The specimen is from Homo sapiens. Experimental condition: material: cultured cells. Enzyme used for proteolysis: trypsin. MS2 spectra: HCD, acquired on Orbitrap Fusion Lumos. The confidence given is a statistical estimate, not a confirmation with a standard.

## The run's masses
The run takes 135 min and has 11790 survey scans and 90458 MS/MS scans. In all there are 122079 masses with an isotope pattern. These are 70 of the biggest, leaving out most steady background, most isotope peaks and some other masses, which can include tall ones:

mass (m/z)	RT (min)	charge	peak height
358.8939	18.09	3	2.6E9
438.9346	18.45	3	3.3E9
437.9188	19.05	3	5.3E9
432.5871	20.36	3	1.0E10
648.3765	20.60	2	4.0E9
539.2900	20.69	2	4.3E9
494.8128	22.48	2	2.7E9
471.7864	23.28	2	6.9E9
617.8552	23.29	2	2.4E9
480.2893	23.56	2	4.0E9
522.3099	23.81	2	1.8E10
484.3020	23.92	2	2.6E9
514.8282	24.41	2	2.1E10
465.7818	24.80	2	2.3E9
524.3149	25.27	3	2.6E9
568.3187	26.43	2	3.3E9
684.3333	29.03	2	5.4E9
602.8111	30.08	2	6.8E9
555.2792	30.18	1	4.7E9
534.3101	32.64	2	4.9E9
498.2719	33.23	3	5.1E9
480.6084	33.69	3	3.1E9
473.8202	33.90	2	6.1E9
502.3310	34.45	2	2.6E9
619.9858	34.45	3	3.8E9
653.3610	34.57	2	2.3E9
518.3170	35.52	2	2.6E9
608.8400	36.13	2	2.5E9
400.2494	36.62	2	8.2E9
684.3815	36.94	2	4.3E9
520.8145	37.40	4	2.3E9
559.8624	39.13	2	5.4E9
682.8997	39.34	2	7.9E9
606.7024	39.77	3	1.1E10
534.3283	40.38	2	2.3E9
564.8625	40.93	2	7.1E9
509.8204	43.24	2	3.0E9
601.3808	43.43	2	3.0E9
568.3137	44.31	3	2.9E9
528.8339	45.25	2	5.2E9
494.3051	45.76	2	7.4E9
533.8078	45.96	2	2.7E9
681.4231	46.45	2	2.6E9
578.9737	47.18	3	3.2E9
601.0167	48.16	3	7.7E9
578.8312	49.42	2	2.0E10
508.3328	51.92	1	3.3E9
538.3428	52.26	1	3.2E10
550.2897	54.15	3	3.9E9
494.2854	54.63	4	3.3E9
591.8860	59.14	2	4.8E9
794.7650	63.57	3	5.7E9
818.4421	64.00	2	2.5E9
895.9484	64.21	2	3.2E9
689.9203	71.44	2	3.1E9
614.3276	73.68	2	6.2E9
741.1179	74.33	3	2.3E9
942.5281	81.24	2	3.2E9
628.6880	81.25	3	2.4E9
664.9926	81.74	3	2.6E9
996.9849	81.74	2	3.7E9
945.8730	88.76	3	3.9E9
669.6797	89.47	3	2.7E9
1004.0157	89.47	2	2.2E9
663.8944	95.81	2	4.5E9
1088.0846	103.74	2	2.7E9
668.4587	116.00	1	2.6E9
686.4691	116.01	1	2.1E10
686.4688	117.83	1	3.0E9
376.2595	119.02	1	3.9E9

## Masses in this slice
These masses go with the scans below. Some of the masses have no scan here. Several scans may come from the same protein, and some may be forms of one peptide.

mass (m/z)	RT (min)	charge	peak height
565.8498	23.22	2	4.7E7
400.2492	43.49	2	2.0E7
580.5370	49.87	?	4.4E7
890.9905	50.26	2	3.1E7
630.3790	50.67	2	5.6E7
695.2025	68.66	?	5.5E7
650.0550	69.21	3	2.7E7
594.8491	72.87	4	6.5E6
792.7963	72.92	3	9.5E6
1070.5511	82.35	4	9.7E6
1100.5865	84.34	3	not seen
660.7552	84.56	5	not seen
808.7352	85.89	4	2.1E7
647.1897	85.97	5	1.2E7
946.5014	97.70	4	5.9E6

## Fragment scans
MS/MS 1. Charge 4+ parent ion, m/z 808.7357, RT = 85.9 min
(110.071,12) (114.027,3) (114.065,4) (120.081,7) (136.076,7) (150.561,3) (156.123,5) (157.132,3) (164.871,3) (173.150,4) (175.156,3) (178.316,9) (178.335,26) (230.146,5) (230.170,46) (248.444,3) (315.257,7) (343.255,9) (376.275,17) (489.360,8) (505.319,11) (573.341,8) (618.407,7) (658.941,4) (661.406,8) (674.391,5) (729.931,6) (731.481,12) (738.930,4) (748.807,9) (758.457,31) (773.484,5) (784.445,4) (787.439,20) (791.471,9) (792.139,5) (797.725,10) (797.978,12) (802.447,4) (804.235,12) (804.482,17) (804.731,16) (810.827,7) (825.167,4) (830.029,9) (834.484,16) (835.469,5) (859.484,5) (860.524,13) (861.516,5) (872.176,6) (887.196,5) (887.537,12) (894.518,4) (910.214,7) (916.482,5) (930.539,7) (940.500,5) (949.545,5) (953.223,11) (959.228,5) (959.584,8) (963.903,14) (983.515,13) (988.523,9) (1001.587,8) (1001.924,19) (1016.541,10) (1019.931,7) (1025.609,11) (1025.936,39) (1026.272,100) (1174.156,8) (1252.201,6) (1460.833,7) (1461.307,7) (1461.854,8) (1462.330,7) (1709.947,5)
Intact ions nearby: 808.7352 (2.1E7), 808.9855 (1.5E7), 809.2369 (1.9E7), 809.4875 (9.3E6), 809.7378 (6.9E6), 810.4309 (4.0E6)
What each peak is: 376.275 = y1 +K(tmt), 505.319 = y2 +E, 618.407 = y3 +L, 731.481 = y4 +L, 860.524 = y5 +E, 959.584 = y6 +V, 658.941 = y7++ +K(tmt), 773.484 = y9++ +TQ, 830.029 = y10++ +L, 887.537 = y11++ +D, 748.807 = y13+++ +LK(tmt), 810.827 = y15+++ +GE, 887.196 = y17+++ +TQ, 963.903 = y19+++ +TE, 343.255 = b1 +(tmt)-L, 573.341 = b3 +TE, 674.391 = b4 +T, 802.447 = b5 +Q, 859.484 = b6 +G, 988.523 = b7 +E, 729.931 = b9++ +LK(tmt), 787.439 = b10++ +D, 894.518 = b12++ +LT, 758.457 = b14+++ +QK(tmt), 791.471 = b15+++ +V, 834.484 = b16+++ +E, 872.176 = b17+++ +L, 784.445 = b5-H2O, 835.469 = b11-NH3++, 949.545 = b13-H2O++, 315.257 = a1, 804.235 = p-H2O++++, 804.482 = p-NH3++++, 230.170 = cleaved tag, 804.731 = p-NH3++++ 13C
Peptide: (tmt)-LTETQGELK(tmt)DLTQK(tmt)VELLEK(tmt) (very strong)

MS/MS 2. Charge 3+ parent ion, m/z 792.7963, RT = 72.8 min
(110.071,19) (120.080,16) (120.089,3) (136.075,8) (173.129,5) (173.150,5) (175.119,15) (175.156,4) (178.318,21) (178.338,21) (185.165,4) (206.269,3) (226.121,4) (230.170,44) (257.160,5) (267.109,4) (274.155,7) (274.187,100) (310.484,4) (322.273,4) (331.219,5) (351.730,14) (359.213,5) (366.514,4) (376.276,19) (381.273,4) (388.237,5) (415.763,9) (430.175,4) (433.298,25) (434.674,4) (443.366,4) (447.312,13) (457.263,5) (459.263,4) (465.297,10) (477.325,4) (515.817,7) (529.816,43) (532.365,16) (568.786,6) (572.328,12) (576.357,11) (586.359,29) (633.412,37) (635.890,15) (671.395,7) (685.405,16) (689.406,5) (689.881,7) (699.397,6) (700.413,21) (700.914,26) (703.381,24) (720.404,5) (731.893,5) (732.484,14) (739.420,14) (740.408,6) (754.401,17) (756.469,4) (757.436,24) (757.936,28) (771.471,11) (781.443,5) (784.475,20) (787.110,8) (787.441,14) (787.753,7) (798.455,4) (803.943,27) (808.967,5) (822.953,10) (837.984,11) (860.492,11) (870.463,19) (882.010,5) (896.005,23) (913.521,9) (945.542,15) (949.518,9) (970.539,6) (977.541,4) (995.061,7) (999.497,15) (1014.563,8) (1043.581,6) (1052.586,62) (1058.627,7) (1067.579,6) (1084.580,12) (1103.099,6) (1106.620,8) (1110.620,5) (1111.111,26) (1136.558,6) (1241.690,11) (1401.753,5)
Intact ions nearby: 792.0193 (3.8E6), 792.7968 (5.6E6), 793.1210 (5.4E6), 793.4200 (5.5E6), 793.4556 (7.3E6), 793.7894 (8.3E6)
What each peak is: 376.276 = y1 +K(tmt), 433.298 = y2 +G, 532.365 = y3 +V, 633.412 = y4 +T, 732.484 = y5 +V, 1106.620 = y8 +ENM, 837.984 = y13++, 351.730 = b2++ +(tmt)-K(tmt)D, 415.763 = b3++ +Q, 465.297 = b4++ +V, 1058.627 = b5 +E, 529.816 = b5++, 586.359 = b6++ +L, 635.890 = b7++ +V, 700.413 = b8++ +E, 757.436 = b9++ +N, 822.953 = b10++ +M, 787.110 = p-NH3+++, 230.170 = cleaved tag, 700.914 = b8++ 13C, 757.936 = b9++ 13C, 787.441 = p-NH3+++ 13C
Peptide: (tmt)-K(tmt)DQVELVENMVTVGK(tmt) (very strong)

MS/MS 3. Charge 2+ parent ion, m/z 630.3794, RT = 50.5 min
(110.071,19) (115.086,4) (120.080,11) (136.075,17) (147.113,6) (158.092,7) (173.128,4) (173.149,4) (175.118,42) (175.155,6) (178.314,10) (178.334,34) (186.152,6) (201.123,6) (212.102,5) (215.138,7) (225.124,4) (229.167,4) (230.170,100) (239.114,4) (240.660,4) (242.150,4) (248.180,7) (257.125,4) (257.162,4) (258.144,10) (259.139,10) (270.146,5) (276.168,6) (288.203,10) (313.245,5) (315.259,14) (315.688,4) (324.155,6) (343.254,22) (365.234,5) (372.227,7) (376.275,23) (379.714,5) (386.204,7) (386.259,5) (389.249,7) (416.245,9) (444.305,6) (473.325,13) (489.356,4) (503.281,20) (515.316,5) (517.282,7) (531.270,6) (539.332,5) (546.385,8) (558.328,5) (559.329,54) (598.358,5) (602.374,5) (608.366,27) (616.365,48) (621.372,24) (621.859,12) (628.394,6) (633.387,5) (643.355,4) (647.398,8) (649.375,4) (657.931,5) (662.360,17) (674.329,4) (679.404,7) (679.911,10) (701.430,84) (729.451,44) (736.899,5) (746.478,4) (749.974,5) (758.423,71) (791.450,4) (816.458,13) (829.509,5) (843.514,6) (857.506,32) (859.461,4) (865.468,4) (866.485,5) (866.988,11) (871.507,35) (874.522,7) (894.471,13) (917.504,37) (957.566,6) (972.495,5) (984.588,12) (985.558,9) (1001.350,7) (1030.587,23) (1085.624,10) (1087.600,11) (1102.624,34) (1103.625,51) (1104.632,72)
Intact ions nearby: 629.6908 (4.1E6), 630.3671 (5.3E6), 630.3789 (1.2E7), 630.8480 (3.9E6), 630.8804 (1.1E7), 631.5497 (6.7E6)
What each peak is: 175.118 = y1 +R, 276.168 = y2 +T, 389.249 = y3 +L, 701.430 = y6 +AQI, 816.458 = y7 +D, 917.504 = y8 +T, 343.254 = b1 +(tmt)-L, 444.305 = b2 +T, 559.329 = b3 +D, 758.423 = b5 +AQ, 871.507 = b6 +I, 984.588 = b7 +L, 158.092 = y1-NH3, 259.139 = y2-NH3, 372.227 = y3-NH3, 315.259 = a1, 843.514 = a6, 621.372 = p-H2O++, 621.859 = p-NH3++, 230.170 = cleaved tag
Peptide: (tmt)-LTDAQILTR (very strong)

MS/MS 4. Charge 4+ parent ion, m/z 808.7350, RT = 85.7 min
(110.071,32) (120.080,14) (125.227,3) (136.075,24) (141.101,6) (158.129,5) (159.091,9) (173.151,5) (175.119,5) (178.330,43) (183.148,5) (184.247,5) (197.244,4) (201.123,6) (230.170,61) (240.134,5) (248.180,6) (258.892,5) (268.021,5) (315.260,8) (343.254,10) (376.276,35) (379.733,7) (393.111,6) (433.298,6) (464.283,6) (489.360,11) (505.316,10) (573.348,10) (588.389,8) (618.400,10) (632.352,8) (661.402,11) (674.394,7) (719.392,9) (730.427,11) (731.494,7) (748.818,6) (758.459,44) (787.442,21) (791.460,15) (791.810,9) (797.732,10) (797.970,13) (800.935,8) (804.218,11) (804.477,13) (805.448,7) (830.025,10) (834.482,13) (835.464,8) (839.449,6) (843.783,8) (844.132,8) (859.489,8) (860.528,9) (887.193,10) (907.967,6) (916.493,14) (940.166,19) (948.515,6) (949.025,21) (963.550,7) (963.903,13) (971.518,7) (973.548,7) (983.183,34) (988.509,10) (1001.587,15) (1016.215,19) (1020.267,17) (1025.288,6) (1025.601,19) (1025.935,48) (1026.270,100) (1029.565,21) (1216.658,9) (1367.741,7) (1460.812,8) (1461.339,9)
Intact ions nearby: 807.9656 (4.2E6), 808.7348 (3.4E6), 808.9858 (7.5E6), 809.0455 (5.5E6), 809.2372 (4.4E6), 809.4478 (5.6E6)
Same precursor as scan 1 and at about the same time. Recurring here: scan 1's y2, y3, y4, y5, y10++, y13+++, y17+++ and y19+++.
What each peak is: 376.276 = y1 +K(tmt), 505.316 = y2 +E, 618.400 = y3 +L, 731.494 = y4 +L, 860.528 = y5 +E, 830.025 = y10++, 748.818 = y13+++ +LK(tmt)D, 791.810 = y14+++ +E, 887.193 = y17+++ +TQG, 963.903 = y19+++ +TE, 343.254 = b1 +(tmt)-L, 573.348 = b3 +TE, 674.394 = b4 +T, 859.489 = b6 +QG, 988.509 = b7 +E, 787.442 = b10++ +LK(tmt)D, 758.459 = b14+++, 791.460 = b15+++ +V, 834.482 = b16+++ +E, 835.464 = b11-NH3++, 315.260 = a1, 804.218 = p-H2O++++, 804.477 = p-NH3++++, 230.170 = cleaved tag
Peptide: (tmt)-LTETQGELK(tmt)DLTQK(tmt)VELLEK(tmt) (very strong)

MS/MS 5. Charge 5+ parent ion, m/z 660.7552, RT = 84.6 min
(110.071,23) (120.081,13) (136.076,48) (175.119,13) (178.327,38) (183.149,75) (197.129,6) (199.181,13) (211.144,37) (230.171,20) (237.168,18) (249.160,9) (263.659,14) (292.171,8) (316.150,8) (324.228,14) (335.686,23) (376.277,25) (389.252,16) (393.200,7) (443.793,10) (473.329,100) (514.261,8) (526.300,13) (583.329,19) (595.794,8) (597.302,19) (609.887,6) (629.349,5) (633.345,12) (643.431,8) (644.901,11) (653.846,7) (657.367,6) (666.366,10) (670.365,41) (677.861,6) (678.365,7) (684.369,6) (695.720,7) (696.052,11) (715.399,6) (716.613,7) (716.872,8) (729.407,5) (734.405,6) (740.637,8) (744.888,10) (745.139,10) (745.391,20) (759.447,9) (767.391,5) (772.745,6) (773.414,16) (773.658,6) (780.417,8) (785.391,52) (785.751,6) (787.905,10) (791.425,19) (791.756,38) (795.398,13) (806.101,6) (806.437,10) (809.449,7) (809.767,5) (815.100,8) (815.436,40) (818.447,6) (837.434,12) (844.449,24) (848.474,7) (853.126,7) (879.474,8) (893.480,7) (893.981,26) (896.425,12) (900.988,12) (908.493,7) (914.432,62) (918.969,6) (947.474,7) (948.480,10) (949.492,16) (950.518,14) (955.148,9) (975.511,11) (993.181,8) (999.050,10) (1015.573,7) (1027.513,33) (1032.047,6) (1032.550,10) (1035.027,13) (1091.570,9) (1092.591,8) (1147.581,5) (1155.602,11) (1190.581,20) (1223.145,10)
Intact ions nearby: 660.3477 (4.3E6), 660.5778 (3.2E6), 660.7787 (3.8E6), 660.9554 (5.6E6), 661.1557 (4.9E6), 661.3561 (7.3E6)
What each peak is: 175.119 = y1 +R, 389.252 = y3 +TL, 263.659 = y4++ +H, 583.329 = y5 +G, 292.171 = y5++, 670.365 = y6 +S, 335.686 = y6++, 785.391 = y7 +D, 393.200 = y7++, 914.432 = y8 +E, 1027.513 = y9 +L, 514.261 = y9++, 1190.581 = y10 +Y, 595.794 = y10++, 1035.027 = y16++, 1091.570 = y17++ +I, 1155.602 = y18++ +Q, 955.148 = y23+++, 211.144 = b2 +IP, 324.228 = b3 +L, 896.425 = y8-H2O, 183.149 = a2, 316.150 = internal-LSD, 110.071 = imm(H), 136.076 = imm(Y), 230.171 = cleaved tag
Peptide: IPLLSDLTHQISK(tmt)DYGVYLEDSGHTLR (very strong)

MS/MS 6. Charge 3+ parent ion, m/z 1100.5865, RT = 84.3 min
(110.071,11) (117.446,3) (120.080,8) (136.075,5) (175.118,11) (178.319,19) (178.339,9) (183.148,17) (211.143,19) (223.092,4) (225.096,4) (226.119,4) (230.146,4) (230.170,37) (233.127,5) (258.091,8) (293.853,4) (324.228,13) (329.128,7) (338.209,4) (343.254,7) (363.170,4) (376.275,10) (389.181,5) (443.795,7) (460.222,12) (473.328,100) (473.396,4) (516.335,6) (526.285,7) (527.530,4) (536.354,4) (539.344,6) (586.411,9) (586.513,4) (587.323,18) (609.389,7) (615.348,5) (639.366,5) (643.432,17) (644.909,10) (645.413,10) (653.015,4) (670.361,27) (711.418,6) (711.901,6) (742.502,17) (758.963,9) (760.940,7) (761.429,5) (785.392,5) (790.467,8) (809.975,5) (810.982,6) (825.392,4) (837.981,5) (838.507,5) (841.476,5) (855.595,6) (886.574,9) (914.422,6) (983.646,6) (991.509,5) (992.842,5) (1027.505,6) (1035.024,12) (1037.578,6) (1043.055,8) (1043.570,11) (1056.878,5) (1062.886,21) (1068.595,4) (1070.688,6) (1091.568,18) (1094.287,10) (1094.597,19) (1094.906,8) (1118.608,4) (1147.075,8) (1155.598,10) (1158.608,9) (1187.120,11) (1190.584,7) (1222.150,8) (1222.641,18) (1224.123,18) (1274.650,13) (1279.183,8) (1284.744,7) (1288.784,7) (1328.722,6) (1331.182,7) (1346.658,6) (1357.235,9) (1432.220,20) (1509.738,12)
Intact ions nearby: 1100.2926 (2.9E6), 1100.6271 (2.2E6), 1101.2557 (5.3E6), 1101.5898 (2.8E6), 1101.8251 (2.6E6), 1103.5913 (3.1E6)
Same neutral mass as scan 5, in a different charge state and at about the same time. The peaks in common include that scan's y6, y7, y8, y9, y10, y16++, y17++ and y18++.
What each peak is: 175.118 = y1 +R, 670.361 = y6, 785.392 = y7 +D, 914.422 = y8 +E, 1027.505 = y9 +L, 1190.584 = y10 +Y, 1346.658 = y12 +GV, 1509.738 = y13 +Y, 991.509 = y15++ +K(tmt)D, 1035.024 = y16++ +S, 1091.568 = y17++ +I, 1155.598 = y18++ +Q, 1224.123 = y19++ +H, 1274.650 = y20++ +T, 1331.182 = y21++ +L, 1432.220 = y23++ +SD, 992.842 = y24+++ +L, 1062.886 = y26+++ +PL, 211.143 = b2 +IP, 324.228 = b3 +L, 639.366 = b6 +LSD, 1118.608 = b10, 838.507 = b13++ +ISK(tmt), 1147.075 = y18-NH3++, 183.148 = a2, 1094.906 = p-NH3+++, 526.285 = internal-PLLSD, 110.071 = imm(H), 136.075 = imm(Y), 230.170 = cleaved tag
Peptide: IPLLSDLTHQISK(tmt)DYGVYLEDSGHTLR (very strong)

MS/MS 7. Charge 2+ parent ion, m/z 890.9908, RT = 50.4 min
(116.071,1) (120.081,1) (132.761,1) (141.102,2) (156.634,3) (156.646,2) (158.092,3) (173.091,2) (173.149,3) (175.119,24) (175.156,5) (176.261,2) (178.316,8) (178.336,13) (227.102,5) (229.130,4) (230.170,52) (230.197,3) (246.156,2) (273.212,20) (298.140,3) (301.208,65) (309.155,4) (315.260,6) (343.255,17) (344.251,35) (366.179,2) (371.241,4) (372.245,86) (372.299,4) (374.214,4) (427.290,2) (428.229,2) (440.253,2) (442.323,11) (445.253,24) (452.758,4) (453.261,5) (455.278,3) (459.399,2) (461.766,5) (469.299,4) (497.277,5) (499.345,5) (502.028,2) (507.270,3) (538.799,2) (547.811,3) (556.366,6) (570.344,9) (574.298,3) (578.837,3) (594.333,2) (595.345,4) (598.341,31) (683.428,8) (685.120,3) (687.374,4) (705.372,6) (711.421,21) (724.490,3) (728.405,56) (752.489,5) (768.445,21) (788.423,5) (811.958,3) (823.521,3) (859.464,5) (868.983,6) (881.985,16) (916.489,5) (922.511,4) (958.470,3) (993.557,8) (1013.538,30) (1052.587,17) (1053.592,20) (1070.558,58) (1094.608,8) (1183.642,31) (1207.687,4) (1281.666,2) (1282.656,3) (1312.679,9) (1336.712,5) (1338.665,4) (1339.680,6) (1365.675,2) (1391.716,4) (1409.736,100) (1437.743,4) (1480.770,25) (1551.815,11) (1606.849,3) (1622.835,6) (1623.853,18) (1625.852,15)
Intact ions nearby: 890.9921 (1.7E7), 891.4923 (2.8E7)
What each peak is: nothing assigned
Peptide: unidentified

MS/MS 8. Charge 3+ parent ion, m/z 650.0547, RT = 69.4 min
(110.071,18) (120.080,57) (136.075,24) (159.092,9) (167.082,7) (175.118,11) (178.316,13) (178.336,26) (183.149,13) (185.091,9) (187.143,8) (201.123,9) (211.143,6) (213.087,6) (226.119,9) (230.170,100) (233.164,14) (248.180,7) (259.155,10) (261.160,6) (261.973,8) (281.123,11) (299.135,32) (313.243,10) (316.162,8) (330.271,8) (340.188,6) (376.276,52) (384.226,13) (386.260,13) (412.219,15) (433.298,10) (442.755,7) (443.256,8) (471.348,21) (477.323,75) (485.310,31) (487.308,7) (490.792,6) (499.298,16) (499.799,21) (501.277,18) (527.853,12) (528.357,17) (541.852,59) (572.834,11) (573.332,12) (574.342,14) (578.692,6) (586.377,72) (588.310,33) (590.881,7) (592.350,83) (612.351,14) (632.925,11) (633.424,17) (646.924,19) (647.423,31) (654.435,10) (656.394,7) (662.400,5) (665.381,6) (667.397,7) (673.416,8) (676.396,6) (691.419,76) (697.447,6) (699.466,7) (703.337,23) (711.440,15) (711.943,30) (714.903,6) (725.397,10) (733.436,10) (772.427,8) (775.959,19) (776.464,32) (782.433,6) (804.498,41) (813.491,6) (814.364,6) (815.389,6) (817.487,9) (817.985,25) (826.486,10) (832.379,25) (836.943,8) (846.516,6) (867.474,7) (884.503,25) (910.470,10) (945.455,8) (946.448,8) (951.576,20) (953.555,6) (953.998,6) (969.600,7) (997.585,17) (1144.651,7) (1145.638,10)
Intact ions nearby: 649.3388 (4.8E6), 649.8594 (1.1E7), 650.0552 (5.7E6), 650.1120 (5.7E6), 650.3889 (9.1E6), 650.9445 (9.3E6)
What each peak is: 376.276 = y1 +K(tmt), 477.323 = y2 +T, 592.350 = y3 +D, 691.419 = y4 +V, 804.498 = y5 +L, 951.576 = y6 +F, 586.377 = b3 +DLK(tmt), 884.503 = b6 +PSN, 442.755 = b6++, 997.585 = b7 +I, 499.298 = b7++, 1144.651 = b8 +F, 572.834 = b8++, 574.342 = y3-H2O, 867.474 = b6-NH3, 201.123 = a2, 969.600 = a7, 281.123 = internal-PSN-H2O, 299.135 = internal-PSN, 412.219 = internal-PSNI, 656.394 = internal-K(tmt)PSN, 120.080 = imm(F), 230.170 = cleaved tag, 443.256 = b6++ 13C, 573.332 = b8++ 13C
Peptide: DLK(tmt)PSNIFLVDTK(tmt) (very strong)

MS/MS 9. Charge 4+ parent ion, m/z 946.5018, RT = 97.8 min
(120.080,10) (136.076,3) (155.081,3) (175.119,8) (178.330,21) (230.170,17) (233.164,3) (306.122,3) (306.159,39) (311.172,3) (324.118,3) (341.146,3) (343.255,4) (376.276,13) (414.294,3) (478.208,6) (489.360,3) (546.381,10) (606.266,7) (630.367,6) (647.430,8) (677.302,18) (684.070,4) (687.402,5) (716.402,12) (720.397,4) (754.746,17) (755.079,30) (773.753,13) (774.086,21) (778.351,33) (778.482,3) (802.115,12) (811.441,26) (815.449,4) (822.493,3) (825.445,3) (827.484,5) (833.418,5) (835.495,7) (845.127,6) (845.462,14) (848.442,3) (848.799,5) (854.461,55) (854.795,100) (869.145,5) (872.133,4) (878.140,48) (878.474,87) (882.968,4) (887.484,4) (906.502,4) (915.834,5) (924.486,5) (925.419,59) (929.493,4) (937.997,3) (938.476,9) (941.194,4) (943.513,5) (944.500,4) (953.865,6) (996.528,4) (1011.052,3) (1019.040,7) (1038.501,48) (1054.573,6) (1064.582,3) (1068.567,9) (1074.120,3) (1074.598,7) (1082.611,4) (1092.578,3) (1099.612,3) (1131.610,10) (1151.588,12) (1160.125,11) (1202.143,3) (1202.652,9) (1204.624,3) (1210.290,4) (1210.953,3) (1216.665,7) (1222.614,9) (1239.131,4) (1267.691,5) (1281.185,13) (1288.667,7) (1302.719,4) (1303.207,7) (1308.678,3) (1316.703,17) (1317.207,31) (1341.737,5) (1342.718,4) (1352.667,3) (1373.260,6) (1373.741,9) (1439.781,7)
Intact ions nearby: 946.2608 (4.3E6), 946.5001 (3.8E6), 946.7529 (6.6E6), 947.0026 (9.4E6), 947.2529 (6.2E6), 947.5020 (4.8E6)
What each peak is: 175.119 = y1 +R, 306.159 = y2 +M, 478.208 = y4 +GD, 606.266 = y5 +Q, 677.302 = y6 +A, 778.351 = y7 +T, 925.419 = y8 +F, 1038.501 = y9 +I, 1151.588 = y10 +I, 1222.614 = y11 +A, 343.255 = b1 +(tmt)-L, 687.402 = b4 +MNV, 716.402 = b14+++, 1131.610 = b15++ +D, 754.746 = b15+++, 1160.125 = b16++ +G, 773.753 = b16+++, 1216.665 = b17++ +L, 811.441 = b17+++, 1281.185 = b18++ +E, 854.461 = b18+++, 1316.703 = b19++ +A, 878.140 = b19+++, 1373.260 = b20++ +I, 915.834 = b20+++, 1204.624 = y11-H2O, 827.484 = b10-NH3++, 120.080 = imm(F), 136.076 = imm(Y), 230.170 = cleaved tag, 755.079 = b15+++ 13C, 774.086 = b16+++ 13C, 854.795 = b18+++ 13C, 878.474 = b19+++ 13C, 1317.207 = b19++ 13C
Peptide: (tmt)-LMNVIEK(tmt)ERVPYTDDGLEAIIFTAQGDMR (very strong)

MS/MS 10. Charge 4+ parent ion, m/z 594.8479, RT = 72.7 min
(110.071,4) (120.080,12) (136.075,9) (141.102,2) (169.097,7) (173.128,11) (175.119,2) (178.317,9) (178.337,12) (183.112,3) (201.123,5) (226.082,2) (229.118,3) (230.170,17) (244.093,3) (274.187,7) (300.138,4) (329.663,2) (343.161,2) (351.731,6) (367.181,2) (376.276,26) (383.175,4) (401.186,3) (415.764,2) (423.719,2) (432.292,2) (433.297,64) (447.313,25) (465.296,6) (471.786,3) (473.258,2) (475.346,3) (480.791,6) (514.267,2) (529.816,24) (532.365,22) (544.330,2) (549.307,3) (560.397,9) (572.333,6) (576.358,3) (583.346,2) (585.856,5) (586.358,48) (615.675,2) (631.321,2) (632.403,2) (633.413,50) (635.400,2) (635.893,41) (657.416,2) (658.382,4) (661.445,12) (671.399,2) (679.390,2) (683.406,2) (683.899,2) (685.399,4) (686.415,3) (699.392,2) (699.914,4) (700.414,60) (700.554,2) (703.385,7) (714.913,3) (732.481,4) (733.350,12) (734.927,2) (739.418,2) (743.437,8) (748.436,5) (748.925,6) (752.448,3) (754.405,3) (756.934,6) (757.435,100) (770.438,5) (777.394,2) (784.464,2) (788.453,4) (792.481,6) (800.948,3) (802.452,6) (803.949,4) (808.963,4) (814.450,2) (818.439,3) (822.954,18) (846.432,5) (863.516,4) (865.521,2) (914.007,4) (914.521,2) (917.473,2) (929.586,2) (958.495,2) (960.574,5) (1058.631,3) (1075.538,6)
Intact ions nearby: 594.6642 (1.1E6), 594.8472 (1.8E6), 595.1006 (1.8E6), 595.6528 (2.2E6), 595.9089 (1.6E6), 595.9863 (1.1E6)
Same neutral mass as scan 2, at another charge and at about the same time. The peaks in common include scan 2's b8++, b9++, b10++, y1, y2, y3, y4 and y5.
What each peak is: 376.276 = y1 +K(tmt), 433.297 = y2 +G, 532.365 = y3 +V, 633.413 = y4 +T, 732.481 = y5 +V, 863.516 = y6 +M, 351.731 = b2++ +(tmt)-K(tmt)D, 415.764 = b3++ +Q, 929.586 = b4 +V, 465.296 = b4++, 1058.631 = b5 +E, 529.816 = b5++, 586.358 = b6++ +L, 635.893 = b7++ +V, 700.414 = b8++ +E, 757.435 = b9++ +N, 822.954 = b10++ +M, 748.436 = b9-H2O++, 748.925 = b9-NH3++, 914.007 = b12-H2O++, 173.128 = internal-VT-CO, 183.112 = internal-VT-H2O, 201.123 = internal-VT, 229.118 = internal-VE, 244.093 = internal-DQ, 343.161 = internal-DQV, 230.170 = cleaved tag
Peptide: (tmt)-K(tmt)DQVELVENMVTVGK(tmt) (very strong)

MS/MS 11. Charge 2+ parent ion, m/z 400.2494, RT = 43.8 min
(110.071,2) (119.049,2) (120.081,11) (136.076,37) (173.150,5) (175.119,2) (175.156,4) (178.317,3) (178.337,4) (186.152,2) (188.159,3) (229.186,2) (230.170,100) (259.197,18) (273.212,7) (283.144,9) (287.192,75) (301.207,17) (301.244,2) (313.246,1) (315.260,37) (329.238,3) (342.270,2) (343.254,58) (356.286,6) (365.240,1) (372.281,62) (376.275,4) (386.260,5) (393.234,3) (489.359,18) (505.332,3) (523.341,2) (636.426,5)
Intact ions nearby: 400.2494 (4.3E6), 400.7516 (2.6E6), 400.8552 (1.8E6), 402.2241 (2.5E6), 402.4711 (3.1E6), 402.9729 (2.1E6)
What each peak is: nothing assigned
Peptide: no peptide assigned

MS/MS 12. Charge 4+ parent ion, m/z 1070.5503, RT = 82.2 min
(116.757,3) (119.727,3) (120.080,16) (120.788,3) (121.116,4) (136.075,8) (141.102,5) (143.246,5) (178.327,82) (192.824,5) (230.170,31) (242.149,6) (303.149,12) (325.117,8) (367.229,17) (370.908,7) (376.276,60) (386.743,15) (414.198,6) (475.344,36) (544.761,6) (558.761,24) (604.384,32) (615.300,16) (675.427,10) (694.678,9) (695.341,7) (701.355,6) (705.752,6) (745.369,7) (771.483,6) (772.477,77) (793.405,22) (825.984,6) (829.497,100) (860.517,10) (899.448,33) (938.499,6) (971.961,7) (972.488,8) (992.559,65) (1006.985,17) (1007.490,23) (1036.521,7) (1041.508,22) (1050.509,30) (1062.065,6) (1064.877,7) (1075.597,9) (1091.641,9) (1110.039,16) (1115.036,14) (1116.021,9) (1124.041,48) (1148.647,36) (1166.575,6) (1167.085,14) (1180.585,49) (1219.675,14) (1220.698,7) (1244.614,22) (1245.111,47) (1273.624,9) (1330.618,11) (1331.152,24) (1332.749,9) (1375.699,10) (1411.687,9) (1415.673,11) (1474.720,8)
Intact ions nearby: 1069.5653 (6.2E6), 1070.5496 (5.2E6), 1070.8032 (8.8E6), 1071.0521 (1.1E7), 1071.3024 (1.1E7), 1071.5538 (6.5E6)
What each peak is: 376.276 = y1 +K(tmt), 475.344 = y2 +V, 604.384 = y3 +E, 675.427 = y4 +A, 772.477 = y5 +P, 386.743 = y5++, 829.497 = y6 +G, 992.559 = y7 +Y, 1091.641 = y8 +V, 1148.647 = y9 +G, 1219.675 = y10 +A, 1332.749 = y11 +L, 367.229 = b1 +(tmt)-H, 745.369 = b4 +FAC(cam), 558.761 = b7++ +EQN, 615.300 = b8++ +L, 793.405 = b11++ +LSR, 899.448 = b13++ +PD, 1006.985 = b16++ +GSA, 1050.509 = b17++ +S, 1124.041 = b18++ +F, 1180.585 = b19++ +L, 1244.614 = b20++ +Q, 1330.618 = b22++ +GD, 1411.687 = b10-H2O, 1041.508 = b17-H2O++, 1115.036 = b18-H2O++, 1415.673 = b24-H2O++, 242.149 = internal-LQ, 414.198 = internal-LQGD, 120.080 = imm(F), 136.075 = imm(Y), 230.170 = cleaved tag, 1007.490 = b16++ 13C, 1245.111 = b20++ 13C
Peptide: (tmt)-HFAC(cam)EQNLLSRPDGSASFLQGDTSVLAGVYGPAEVK(tmt) (very strong)

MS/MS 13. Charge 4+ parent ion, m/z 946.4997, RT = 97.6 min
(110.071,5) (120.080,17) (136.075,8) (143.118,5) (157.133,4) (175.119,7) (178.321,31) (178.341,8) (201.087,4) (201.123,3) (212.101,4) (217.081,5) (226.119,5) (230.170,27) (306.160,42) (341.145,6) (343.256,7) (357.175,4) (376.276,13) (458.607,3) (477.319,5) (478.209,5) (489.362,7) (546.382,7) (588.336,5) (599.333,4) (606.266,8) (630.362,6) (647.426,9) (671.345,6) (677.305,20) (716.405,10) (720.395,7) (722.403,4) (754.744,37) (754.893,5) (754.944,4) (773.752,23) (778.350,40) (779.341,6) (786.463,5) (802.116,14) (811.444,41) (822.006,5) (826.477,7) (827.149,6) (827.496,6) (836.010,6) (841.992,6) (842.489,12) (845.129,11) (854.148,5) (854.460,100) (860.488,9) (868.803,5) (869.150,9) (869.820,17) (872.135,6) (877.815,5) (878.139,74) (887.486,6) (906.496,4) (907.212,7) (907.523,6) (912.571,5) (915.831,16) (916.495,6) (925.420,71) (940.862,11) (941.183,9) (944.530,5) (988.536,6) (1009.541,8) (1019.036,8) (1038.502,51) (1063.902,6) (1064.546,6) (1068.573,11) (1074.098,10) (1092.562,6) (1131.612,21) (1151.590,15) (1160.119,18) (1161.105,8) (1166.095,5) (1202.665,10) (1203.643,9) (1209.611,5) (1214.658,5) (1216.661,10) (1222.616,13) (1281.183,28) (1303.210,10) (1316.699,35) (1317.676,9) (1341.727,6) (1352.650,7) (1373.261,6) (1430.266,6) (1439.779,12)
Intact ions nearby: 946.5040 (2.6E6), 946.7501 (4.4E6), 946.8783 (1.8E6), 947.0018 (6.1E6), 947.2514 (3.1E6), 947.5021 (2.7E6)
The same precursor as scan 9 and at about the same time. Shared peaks include that scan's y4, y5, y6, y7, y8, y9, y10 and y11.
What each peak is: 175.119 = y1 +R, 306.160 = y2 +M, 478.209 = y4 +GD, 606.266 = y5 +Q, 677.305 = y6 +A, 778.350 = y7 +T, 925.420 = y8 +F, 1038.502 = y9 +I, 1151.590 = y10 +I, 1222.616 = y11 +A, 343.256 = b1 +(tmt)-L, 588.336 = b3 +MN, 786.463 = b9++, 836.010 = b10++ +V, 1074.098 = b14++, 716.405 = b14+++, 1131.612 = b15++ +D, 754.744 = b15+++, 1160.119 = b16++ +G, 773.752 = b16+++, 1216.661 = b17++ +L, 811.444 = b17+++, 1281.183 = b18++ +E, 854.460 = b18+++, 1316.699 = b19++ +A, 878.139 = b19+++, 1373.261 = b20++ +I, 915.831 = b20+++, 1203.643 = b28+++, 827.496 = b10-NH3++, 201.087 = internal-EA, 217.081 = internal-TD, 120.080 = imm(F), 136.075 = imm(Y), 230.170 = cleaved tag
Peptide: (tmt)-LMNVIEK(tmt)ERVPYTDDGLEAIIFTAQGDMR (very strong)

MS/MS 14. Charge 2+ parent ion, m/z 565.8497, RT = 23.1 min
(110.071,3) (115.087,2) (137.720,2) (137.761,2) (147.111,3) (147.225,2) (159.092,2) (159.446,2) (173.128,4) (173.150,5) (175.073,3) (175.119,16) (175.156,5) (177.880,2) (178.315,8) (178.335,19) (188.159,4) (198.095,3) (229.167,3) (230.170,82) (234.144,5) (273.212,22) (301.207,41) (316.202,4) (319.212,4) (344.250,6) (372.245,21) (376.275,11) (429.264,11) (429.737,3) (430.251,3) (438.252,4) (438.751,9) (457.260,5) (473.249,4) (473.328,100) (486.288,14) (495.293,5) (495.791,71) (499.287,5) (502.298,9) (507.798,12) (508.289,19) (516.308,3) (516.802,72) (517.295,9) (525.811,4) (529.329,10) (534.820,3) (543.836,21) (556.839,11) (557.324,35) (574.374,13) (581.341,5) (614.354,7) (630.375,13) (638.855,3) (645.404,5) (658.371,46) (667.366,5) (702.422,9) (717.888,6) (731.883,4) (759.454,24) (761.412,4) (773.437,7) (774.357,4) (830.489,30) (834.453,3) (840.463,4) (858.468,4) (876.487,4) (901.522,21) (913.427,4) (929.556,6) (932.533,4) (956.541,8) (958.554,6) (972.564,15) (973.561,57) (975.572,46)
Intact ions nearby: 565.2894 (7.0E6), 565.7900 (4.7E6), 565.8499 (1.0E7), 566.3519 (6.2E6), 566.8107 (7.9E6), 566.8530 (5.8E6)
What each peak is: 376.275 = y1 +K(tmt), 473.328 = y2 +P, 574.374 = y3 +T, 645.404 = y4 +A, 759.454 = y6 +GG, 830.489 = y7 +A, 301.207 = b1 +(tmt)-A, 372.245 = b2 +A, 429.264 = b3 +G, 486.288 = b4 +G, 557.324 = b5 +A, 658.371 = b6 +T, 273.212 = a1, 344.250 = a2, 529.329 = a5, 630.375 = a6, 556.839 = p-H2O++, 230.170 = cleaved tag
Peptide: (tmt)-AAGGATPK(tmt) (very strong)

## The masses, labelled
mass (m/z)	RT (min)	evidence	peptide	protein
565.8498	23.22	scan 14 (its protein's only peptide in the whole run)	(tmt)-AAGGATPK(tmt)	H1-2 (rests on one peptide)
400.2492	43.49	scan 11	unlabelled	-
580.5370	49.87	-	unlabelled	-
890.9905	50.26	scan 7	unlabelled	-
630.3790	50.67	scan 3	(tmt)-LTDAQILTR	RFC2
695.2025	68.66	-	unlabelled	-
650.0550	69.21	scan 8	DLK(tmt)PSNIFLVDTK(tmt)	EIF2AK2
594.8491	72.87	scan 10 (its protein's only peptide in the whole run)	(tmt)-K(tmt)DQVELVENMVTVGK(tmt)	HINT3 (rests on one peptide)
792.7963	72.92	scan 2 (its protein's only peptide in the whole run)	(tmt)-K(tmt)DQVELVENMVTVGK(tmt)	HINT3 (rests on one peptide)
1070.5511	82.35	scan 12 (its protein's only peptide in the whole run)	(tmt)-HFAC(cam)EQNLLSRPDGSASFLQGDTSVLAGVYGPAEVK(tmt)	EXOSC5 (rests on one peptide)
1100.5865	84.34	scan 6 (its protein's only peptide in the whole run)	IPLLSDLTHQISK(tmt)DYGVYLEDSGHTLR	PRDX4 (rests on one peptide)
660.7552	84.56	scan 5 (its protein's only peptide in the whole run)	IPLLSDLTHQISK(tmt)DYGVYLEDSGHTLR	PRDX4 (rests on one peptide)
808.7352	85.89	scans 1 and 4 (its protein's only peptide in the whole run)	(tmt)-LTETQGELK(tmt)DLTQK(tmt)VELLEK(tmt)	KNSTRN (rests on one peptide)
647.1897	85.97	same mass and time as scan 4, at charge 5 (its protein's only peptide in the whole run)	(tmt)-LTETQGELK(tmt)DLTQK(tmt)VELLEK(tmt)	KNSTRN (rests on one peptide)
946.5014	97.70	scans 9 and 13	(tmt)-LMNVIEK(tmt)ERVPYTDDGLEAIIFTAQGDMR	RFC2

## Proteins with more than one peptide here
- Scans 3, 9 and 13: 2 peptides of Replication factor C subunit 2 (RFC2, P35250). These scans cover residues 193-230 of its 354 residues.